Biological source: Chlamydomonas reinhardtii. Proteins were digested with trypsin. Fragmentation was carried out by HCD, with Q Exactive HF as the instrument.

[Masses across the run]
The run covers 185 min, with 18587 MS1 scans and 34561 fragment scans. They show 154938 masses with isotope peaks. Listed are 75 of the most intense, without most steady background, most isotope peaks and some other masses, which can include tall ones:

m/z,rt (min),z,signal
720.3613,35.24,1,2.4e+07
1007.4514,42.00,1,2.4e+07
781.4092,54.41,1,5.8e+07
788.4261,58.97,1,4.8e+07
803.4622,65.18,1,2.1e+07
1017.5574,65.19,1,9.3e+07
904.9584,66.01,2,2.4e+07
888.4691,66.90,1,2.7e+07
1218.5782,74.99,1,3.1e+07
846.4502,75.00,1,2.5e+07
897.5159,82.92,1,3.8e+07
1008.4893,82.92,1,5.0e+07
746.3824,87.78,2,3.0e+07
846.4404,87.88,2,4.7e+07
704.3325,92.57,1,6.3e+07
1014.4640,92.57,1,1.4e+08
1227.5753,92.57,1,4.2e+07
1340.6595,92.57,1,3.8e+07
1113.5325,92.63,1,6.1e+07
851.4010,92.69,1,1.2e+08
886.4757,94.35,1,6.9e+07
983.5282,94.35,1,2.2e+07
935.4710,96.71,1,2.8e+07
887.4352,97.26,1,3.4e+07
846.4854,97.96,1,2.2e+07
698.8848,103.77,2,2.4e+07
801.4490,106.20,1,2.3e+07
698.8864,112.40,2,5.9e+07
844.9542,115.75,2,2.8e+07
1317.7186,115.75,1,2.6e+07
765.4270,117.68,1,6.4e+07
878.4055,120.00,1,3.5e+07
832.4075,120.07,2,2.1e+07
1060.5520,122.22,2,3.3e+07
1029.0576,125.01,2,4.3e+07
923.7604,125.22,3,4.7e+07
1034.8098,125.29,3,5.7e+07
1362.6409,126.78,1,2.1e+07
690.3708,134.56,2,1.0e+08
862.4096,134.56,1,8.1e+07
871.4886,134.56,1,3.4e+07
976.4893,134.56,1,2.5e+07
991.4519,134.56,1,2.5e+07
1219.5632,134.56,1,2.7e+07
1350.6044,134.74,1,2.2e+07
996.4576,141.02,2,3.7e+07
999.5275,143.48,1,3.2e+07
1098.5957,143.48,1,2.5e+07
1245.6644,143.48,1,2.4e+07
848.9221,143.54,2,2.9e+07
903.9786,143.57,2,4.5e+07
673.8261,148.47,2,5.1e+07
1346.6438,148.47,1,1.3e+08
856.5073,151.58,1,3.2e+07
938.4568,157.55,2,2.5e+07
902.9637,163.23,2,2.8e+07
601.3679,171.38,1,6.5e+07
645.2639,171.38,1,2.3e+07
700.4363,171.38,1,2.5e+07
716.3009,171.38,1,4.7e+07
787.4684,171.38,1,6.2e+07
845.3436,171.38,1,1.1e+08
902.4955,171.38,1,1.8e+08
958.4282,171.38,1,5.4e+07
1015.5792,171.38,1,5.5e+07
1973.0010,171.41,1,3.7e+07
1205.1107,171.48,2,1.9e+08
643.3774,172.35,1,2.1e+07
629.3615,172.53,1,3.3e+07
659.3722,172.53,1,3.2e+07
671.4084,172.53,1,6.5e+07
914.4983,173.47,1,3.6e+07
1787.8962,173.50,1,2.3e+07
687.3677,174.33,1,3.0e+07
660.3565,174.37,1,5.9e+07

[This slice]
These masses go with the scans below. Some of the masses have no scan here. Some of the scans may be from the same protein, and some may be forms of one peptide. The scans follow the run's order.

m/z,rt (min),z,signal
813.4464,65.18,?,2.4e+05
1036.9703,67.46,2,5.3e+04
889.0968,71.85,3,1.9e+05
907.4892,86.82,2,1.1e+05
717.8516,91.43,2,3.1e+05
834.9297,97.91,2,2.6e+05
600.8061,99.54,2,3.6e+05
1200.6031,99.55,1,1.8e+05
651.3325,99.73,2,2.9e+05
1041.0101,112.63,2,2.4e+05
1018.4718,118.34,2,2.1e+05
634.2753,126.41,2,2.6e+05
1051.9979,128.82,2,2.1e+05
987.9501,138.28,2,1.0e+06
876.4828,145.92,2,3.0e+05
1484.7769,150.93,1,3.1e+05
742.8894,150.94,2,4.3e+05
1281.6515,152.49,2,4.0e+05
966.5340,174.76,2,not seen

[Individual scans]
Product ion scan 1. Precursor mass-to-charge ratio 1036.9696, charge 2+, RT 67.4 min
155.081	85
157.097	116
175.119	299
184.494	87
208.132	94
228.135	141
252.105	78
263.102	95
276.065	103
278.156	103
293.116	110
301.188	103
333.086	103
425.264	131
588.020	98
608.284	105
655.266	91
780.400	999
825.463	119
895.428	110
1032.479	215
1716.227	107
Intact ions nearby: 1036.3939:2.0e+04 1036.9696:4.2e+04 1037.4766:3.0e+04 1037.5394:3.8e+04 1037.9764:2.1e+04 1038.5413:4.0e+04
Explained peaks: b2 = 157.10, y1 = 175.12, b3 = 228.14, internal EY = 293.12, y3 = 425.26, y6 = 780.40, y7 = 895.43, y8 = 1032.48
Proposed peptide: GVATEYEYQHDPEELHR
How sure: 90%

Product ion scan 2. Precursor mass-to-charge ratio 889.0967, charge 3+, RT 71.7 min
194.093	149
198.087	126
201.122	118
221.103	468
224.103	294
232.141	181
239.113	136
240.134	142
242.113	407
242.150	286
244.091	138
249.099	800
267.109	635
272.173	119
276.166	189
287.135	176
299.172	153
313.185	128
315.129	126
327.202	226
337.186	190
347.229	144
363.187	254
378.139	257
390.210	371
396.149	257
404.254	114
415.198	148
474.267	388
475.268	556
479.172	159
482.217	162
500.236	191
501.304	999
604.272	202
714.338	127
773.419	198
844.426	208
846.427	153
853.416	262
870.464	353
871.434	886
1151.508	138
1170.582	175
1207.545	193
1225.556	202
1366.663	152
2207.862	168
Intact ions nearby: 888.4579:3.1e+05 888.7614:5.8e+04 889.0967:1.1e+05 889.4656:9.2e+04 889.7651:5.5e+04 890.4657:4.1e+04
Explained peaks: internal GSP-H2O = 224.10, a2 = 239.11, internal PAA = 240.13, internal GSP = 242.11, y5-H2O(2+) = 242.15, internal GGE = 244.09, b2-H2O = 249.10, b2 = 267.11, internal AAGS = 287.14, y3 = 347.23, b3-H2O = 378.14, b3 = 396.15, y4 = 404.25, y5 = 501.30, b11-H2O(2+) = 604.27, y10 = 870.46, b10-NH3 = 1151.51, b11-H2O = 1207.55, b11 = 1225.56
Proposed peptide: EHEYLRPGGEGPAAAGSDGGSPAPGSLK with an M+1 precursor
How sure: 90%

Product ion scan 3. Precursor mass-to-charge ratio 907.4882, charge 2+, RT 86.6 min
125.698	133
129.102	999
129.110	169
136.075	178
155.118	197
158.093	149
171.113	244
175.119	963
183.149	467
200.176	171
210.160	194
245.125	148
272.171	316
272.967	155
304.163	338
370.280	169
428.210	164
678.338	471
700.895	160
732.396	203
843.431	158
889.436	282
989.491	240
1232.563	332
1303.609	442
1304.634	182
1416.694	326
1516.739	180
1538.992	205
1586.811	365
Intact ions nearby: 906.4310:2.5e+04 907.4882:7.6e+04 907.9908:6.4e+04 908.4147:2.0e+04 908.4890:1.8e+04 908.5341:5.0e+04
Explained peaks: y1-NH3 = 158.09, internal VA = 171.11, y1 = 175.12, a2 = 200.18, b2-H2O = 210.16, y2 = 304.16, y6 = 732.40, y15(2+) = 843.43, y8 = 989.49, y10 = 1232.56, y11 = 1303.61, y12 = 1416.69, y14 = 1586.81
Proposed peptide: KVAVLANEQELSVEER
How sure: 99%

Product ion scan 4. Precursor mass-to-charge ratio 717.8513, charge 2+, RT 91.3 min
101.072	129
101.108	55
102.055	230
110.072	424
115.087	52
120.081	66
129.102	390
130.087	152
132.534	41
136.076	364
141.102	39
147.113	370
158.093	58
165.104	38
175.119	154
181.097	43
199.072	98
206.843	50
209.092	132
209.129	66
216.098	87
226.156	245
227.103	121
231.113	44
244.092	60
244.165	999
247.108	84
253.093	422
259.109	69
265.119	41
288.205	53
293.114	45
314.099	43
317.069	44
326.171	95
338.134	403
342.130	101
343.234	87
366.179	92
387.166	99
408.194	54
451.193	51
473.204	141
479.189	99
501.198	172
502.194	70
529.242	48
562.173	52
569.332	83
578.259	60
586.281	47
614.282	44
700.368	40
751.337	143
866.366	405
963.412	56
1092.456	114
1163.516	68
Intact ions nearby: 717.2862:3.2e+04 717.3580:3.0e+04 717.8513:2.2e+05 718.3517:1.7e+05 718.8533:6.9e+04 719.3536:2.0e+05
Explained peaks: immonium Q = 101.07, immonium K = 101.11, immonium E = 102.06, immonium H = 110.07, y1-H2O = 129.10, y1-NH3 = 130.09, immonium Y = 136.08, y1 = 147.11, a2 = 181.10, b2 = 209.09, y2-H2O = 226.16, internal PE = 227.10, y2 = 244.17, internal HD = 253.09, internal EY-CO = 265.12, internal EY = 293.11, internal PEV = 326.17, b3 = 338.13, internal DPE = 342.13, y3 = 343.23, internal IHD = 366.18, b8-H2O(2+) = 473.20, internal HDPE = 479.19, b4 = 501.20, internal YIHD = 529.24, y5 = 569.33, b5 = 614.28, b6 = 751.34, b7 = 866.37, b8 = 963.41, b9 = 1092.46
Proposed peptide: (pyro)-QPEYIHDPEVPK
How sure: 99%

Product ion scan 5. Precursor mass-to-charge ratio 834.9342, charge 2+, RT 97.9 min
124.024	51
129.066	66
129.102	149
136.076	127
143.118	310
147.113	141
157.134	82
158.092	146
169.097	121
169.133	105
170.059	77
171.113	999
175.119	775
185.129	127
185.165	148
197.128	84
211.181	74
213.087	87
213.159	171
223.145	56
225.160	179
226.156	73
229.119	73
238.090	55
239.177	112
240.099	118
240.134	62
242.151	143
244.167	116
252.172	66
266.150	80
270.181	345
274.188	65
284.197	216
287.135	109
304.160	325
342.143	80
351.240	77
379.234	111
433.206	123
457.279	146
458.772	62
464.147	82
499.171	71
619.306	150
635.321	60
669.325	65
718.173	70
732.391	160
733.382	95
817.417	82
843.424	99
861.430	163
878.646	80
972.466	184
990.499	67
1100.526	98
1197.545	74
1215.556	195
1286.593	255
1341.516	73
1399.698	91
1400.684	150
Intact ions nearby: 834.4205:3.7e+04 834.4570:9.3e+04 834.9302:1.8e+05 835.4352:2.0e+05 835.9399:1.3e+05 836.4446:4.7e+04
Explained peaks: a2 = 143.12, internal LA-CO = 157.13, y1-NH3 = 158.09, b2 = 171.11, y1 = 175.12, internal LA = 185.13, internal VL-CO = 185.17, internal VL = 213.16, internal VE = 229.12, b3-H2O = 252.17, b3 = 270.18, internal AVL = 284.20, y2-NH3 = 287.14, y2 = 304.16, y3 = 433.21, y5 = 619.31, y6 = 732.39, y7-H2O = 843.42, y7 = 861.43, y8-NH3 = 972.47, y9-H2O = 1100.53, y10-H2O = 1197.55, y10 = 1215.56, y11 = 1286.59
Proposed peptide: VAVLAN(-nh3)EQELSVEER
How sure: 40%
Alternatives: VAVLANEQ(-nh3)ELSVEER - 35%
The peaks do not settle the modification site.

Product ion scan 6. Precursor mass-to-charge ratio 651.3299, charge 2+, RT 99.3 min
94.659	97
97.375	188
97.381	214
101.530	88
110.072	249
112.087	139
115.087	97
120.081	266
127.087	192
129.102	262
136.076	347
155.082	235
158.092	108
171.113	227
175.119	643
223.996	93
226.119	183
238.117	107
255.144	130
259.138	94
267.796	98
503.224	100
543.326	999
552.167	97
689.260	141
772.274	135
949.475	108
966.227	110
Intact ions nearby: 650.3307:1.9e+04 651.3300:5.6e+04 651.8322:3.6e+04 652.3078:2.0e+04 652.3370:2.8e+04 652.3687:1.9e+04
Explained peaks: none made
Proposed peptide: unknown

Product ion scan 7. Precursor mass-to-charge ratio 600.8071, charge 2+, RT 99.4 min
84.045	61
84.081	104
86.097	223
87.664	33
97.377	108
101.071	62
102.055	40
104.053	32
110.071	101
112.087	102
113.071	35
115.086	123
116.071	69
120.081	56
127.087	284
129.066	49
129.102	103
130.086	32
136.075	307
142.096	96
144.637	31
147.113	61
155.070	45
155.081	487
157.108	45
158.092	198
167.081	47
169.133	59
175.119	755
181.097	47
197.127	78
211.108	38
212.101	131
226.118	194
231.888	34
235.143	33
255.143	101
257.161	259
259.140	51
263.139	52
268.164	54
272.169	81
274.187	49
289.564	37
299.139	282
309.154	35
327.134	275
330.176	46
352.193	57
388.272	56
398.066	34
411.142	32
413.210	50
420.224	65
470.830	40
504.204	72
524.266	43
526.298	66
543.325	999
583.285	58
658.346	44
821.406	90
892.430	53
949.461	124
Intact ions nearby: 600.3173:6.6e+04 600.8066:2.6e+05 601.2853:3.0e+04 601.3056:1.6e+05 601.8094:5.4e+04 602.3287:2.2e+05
Explained peaks: internal GA-CO = 101.07, immonium R-NH3 = 112.09, a2 = 127.09, internal GA = 129.07, immonium Y = 136.08, b2 = 155.08, y1-H2O = 157.11, y1-NH3 = 158.09, internal PV-CO = 169.13, y1 = 175.12, internal PV = 197.13, internal GPG = 212.10, internal PGA = 226.12, y2-NH3 = 259.14, internal PVA = 268.16, b4 = 309.15, y3-NH3 = 330.18, internal PGAYD = 504.20, y5-NH3 = 526.30, y5 = 543.33, y6 = 658.35, y7 = 821.41, y9 = 949.46
Proposed peptide: PGPGAYDPVATR
How sure: 99%

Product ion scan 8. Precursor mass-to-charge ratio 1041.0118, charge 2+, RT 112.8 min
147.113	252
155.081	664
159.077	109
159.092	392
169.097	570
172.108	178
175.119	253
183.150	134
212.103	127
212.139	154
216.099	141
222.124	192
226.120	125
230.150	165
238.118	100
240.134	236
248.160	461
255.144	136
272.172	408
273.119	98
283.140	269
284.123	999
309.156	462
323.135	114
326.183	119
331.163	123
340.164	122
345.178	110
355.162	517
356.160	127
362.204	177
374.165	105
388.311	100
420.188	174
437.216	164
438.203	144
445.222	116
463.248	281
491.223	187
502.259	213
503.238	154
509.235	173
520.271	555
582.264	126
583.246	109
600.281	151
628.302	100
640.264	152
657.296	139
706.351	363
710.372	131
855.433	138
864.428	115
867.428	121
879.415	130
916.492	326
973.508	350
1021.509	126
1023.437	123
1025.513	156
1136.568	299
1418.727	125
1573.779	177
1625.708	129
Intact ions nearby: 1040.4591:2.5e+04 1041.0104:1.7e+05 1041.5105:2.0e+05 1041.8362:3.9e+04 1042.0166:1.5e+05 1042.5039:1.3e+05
Explained peaks: y1 = 147.11, internal PG = 155.08, internal GT = 159.08, immonium W = 159.09, b2 = 169.10, internal GPG = 212.10, a3 = 212.14, internal TN = 216.10, b3-H2O = 222.12, y2-H2O = 230.15, b3 = 240.13, y2 = 248.16, internal GTN = 273.12, internal PGQ = 283.14, internal PAD = 284.12, internal PGPG = 309.16, internal GPGQ = 340.16, y3-NH3 = 345.18, b4 = 355.16, y3 = 362.20, internal GTNT = 374.17, internal PGPGQ = 437.22, y4 = 463.25, b6-H2O = 491.22, y5-H2O = 502.26, b6 = 509.24, y5 = 520.27, internal PGPGQY = 600.28, y6 = 706.35, y8 = 916.49, y9 = 973.51, y10 = 1136.57
Proposed peptide: APADPGPGPGQYGPLWGTNTK
How sure: 99%

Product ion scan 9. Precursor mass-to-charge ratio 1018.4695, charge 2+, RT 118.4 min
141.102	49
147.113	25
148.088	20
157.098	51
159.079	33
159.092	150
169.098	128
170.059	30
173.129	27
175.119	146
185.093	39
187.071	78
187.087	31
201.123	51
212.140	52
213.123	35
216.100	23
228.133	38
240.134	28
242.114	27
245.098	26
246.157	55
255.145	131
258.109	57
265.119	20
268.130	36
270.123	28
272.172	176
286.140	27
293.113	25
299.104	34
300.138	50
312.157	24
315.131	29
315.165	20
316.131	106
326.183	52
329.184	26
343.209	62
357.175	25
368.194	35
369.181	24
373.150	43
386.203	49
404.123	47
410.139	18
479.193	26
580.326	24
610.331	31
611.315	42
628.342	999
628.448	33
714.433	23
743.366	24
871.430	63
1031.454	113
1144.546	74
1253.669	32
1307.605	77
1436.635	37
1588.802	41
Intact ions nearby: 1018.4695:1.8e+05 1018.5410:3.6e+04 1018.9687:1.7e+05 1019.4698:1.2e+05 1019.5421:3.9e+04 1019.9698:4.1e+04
Explained peaks: internal AP-CO = 141.10, b2 = 157.10, immonium W = 159.09, internal AP = 169.10, y1 = 175.12, internal PS = 185.09, internal GE = 187.07, b3 = 228.13, y2-NH3 = 255.15, internal AGE = 258.11, internal EY-CO = 265.12, internal PST-H2O = 268.13, y2 = 272.17, internal PST = 286.14, internal EY = 293.11, internal EW = 316.13, y3-NH3 = 326.18, y3 = 343.21, internal VAGE = 357.18, internal GEW = 373.15, internal C(cam)GAD = 404.12, internal WEY = 479.19, y6-H2O = 610.33, y6-NH3 = 611.32, y6 = 628.34, y7 = 743.37, y9 = 871.43, y10 = 1031.45, y11 = 1144.55, y12 = 1307.61, y13 = 1436.64
Proposed peptide: GVAGEWEYIC(cam)GADPSTAPR
How sure: 99%

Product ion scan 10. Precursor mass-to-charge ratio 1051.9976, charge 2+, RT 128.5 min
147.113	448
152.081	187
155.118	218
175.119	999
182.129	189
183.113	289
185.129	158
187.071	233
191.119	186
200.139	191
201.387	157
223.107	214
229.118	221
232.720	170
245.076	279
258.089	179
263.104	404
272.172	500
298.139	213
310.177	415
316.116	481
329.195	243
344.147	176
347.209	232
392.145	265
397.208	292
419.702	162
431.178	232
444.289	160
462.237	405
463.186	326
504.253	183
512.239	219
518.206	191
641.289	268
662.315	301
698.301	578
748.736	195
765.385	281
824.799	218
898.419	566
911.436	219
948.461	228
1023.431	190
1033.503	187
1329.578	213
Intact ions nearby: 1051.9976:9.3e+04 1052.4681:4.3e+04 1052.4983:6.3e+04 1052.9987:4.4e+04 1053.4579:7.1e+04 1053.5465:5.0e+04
Explained peaks: y1 = 147.11, b2-H2O = 182.13, b2-NH3 = 183.11, b2 = 200.14, y2 = 310.18, internal DEA = 316.12, b3-H2O = 329.20, internal DLD = 344.15, b3 = 347.21, internal FDE = 392.15, y3 = 397.21, internal SDLD = 431.18, b4 = 462.24, internal AFDE = 463.19, y4 = 512.24, b6 = 662.32, y6 = 698.30, y8 = 898.42
Proposed peptide: KAFDEAISDLDSLGEDSYK
How sure: 99%

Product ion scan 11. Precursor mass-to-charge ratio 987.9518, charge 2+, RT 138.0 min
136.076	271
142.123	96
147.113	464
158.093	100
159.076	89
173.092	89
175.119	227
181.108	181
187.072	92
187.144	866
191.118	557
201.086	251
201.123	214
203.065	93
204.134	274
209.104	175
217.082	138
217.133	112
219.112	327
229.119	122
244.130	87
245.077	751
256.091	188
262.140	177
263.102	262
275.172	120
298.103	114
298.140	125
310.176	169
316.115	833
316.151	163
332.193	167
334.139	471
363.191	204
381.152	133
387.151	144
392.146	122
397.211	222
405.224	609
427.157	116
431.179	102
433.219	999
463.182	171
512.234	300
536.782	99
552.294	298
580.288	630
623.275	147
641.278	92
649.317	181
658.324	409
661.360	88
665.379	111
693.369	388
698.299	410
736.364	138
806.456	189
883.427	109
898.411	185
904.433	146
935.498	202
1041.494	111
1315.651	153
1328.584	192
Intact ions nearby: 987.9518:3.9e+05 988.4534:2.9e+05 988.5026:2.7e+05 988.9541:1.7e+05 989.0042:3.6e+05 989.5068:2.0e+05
Compared with scan 10, this peptide measures about 128.09 Da lighter. Shared peaks include that scan's y1, y2, y3, y4, y6 and y8. Moved by the same mass: scan 10's b3 to 219.11 (b2 here), b4 to 334.14 (b3 here).
Explained peaks: immonium Y = 136.08, y1 = 147.11, a2 = 191.12, b2 = 219.11, internal DEA-H2O = 298.10, internal ISD-H2O = 298.14, y2 = 310.18, internal DEA = 316.12, internal ISD = 316.15, b3 = 334.14, internal FDE = 392.15, y3 = 397.21, internal SDLD = 431.18, b4 = 463.18, y4 = 512.23, y5 = 641.28, y6 = 698.30, y8 = 898.41, y12 = 1328.58
Proposed peptide: AFDEAISDLDSLGEDSYK
How sure: 99%

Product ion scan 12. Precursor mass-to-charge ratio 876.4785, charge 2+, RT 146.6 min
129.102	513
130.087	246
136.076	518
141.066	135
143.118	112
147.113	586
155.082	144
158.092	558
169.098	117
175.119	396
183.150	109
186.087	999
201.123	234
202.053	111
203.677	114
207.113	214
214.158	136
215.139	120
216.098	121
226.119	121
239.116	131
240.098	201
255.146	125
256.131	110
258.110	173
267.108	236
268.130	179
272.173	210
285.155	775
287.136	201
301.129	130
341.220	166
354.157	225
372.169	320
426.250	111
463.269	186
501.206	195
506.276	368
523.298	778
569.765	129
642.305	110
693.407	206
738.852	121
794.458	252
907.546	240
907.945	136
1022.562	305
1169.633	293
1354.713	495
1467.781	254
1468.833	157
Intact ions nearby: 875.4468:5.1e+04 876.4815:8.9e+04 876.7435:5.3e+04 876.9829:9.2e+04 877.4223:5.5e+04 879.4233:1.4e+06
Explained peaks: internal PG = 155.08, a2 = 158.09, y1 = 175.12, b2 = 186.09, internal LT = 215.14, y2-NH3 = 255.15, b3-NH3 = 268.13, y2 = 272.17, b3 = 285.16, internal AVIG = 341.22, y4 = 426.25, y5-NH3 = 506.28, y5 = 523.30, y7 = 693.41, y8 = 794.46, y9 = 907.55, y10 = 1022.56, y11 = 1169.63, y13 = 1354.71, y14 = 1467.78
Proposed peptide: NAVIGQFDLTGLPPGPR
How sure: 99%

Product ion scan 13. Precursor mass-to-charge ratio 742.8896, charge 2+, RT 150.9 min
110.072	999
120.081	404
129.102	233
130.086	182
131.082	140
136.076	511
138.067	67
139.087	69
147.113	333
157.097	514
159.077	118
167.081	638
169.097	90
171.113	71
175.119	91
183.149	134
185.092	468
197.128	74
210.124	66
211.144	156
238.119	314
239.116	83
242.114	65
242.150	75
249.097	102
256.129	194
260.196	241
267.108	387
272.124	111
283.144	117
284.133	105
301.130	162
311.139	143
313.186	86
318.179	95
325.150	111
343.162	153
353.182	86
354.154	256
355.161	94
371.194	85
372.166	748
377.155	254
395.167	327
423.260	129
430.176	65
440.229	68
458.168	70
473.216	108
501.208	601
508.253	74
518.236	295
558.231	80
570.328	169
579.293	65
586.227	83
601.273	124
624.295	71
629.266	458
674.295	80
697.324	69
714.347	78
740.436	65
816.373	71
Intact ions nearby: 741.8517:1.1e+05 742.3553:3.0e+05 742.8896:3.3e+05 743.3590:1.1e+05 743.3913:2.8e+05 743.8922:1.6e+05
Explained peaks: immonium F = 120.08, y1-H2O = 129.10, y1-NH3 = 130.09, immonium Y = 136.08, y1 = 147.11, a2 = 157.10, b2-H2O = 167.08, b2 = 185.09, b3-H2O = 238.12, internal AAV = 242.15, b3 = 256.13, y2 = 260.20, internal EAA = 272.12, internal AVF = 318.18, b4-H2O = 325.15, b4 = 343.16, internal EAAV = 371.19, y3 = 423.26, y4 = 570.33, b7 = 674.30, y6 = 740.44, b9 = 816.37
Proposed peptide: PSASTTEAAVFYLK
How sure: 99%

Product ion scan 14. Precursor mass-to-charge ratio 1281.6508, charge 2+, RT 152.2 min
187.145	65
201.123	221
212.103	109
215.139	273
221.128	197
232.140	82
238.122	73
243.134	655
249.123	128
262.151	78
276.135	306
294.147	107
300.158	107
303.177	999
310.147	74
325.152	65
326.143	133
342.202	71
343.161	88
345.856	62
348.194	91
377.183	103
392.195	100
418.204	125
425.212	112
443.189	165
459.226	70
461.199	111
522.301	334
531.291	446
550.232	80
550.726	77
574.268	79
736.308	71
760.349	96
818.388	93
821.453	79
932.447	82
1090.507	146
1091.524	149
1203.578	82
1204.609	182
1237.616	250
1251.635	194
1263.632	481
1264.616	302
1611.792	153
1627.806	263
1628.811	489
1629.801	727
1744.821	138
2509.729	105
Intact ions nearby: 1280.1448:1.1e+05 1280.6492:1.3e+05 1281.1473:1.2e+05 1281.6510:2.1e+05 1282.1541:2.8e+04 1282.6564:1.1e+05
Explained peaks: a2 = 215.14, y2 = 232.14, b2 = 243.13, y3 = 303.18, internal PNN = 326.14, b3 = 342.20, internal QVD = 343.16, internal VTF = 348.19, internal TFQ = 377.18, y4 = 418.20, internal PNNV = 425.21, y5 = 531.29, y8 = 818.39, y9 = 932.45, y11 = 1090.51, y12 = 1203.58, b15 = 1627.81, b15 13C = 1628.81, b15 13C2 = 1629.80
Proposed peptide: IEVTFQVDPNNVLSANATDLDAGR with an M+3 precursor
How sure: 80%

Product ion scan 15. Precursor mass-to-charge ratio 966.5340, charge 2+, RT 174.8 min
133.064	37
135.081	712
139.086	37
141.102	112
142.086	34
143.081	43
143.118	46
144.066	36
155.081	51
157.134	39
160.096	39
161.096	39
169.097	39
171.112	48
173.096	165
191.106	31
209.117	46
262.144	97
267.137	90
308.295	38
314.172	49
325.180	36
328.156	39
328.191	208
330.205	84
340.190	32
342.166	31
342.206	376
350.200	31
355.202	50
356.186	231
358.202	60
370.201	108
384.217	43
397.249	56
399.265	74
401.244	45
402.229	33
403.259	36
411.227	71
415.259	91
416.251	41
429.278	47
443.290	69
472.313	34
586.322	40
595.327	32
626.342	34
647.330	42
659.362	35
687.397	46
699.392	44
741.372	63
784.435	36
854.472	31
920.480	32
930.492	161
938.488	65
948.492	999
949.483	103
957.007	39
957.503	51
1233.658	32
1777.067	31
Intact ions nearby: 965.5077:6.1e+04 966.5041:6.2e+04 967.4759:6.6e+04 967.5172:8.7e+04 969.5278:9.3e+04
Explained peaks: none made
Proposed peptide: no confident match

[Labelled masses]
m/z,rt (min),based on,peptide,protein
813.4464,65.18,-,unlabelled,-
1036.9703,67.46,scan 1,GVATEYEYQHDPEELHR,Cilia-and flagella-associated protein 96 (A8J2Y0)
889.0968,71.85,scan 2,EHEYLRPGGEGPAAAGSDGGSPAPGSLK with an M+1 precursor,Cilia-and flagella-associated protein 96 (A8J2Y0)
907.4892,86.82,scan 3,KVAVLANEQELSVEER,erb14
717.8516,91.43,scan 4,(pyro)-QPEYIHDPEVPK,Cilia-and flagella-associated protein 96 (A8J2Y0)
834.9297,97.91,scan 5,VAVLAN(-nh3)EQELSVEER (only a guess),"erb14, if the peptide is right"
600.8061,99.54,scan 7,PGPGAYDPVATR,Uncharacterized protein (A0A2K3D742)
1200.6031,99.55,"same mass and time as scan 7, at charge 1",PGPGAYDPVATR,Uncharacterized protein (A0A2K3D742)
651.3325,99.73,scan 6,unlabelled,-
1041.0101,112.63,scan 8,APADPGPGPGQYGPLWGTNTK,Uncharacterized protein (A8IK96)
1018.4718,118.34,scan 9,GVAGEWEYIC(cam)GADPSTAPR,Cilia-and flagella-associated protein 96 (A8J2Y0)
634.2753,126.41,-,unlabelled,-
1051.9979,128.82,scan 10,KAFDEAISDLDSLGEDSYK,erb14
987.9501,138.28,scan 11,AFDEAISDLDSLGEDSYK,erb14
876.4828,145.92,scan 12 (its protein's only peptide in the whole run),NAVIGQFDLTGLPPGPR,Uncharacterized protein (A0A2K3CXG4) (rests on one peptide)
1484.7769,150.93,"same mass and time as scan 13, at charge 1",PSASTTEAAVFYLK,erb14
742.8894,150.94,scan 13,PSASTTEAAVFYLK,erb14
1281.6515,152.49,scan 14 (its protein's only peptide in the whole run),IEVTFQVDPNNVLSANATDLDAGR with an M+3 precursor (uncertain),"Uncharacterized protein (A0A2K3CXG4), if the peptide is right (rests on one peptide)"
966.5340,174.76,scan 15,unlabelled,-

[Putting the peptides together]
- Scans 1, 2, 4 and 9: 4 peptides of Cilia-and flagella-associated protein 96 (CHLRE_03g146127v5, A8J2Y0). These scans cover residues 10-37, 177-193, 235-253 and 293-304 of its 345 residues.
- Scans 3, 10, 11 and 13: 4 peptides of 14-3-3-like protein (erb14, Q7X7A7). These scans cover residues 32-47, 115-128 and 201-219 of its 247 residues. Scan 5 may belong here too.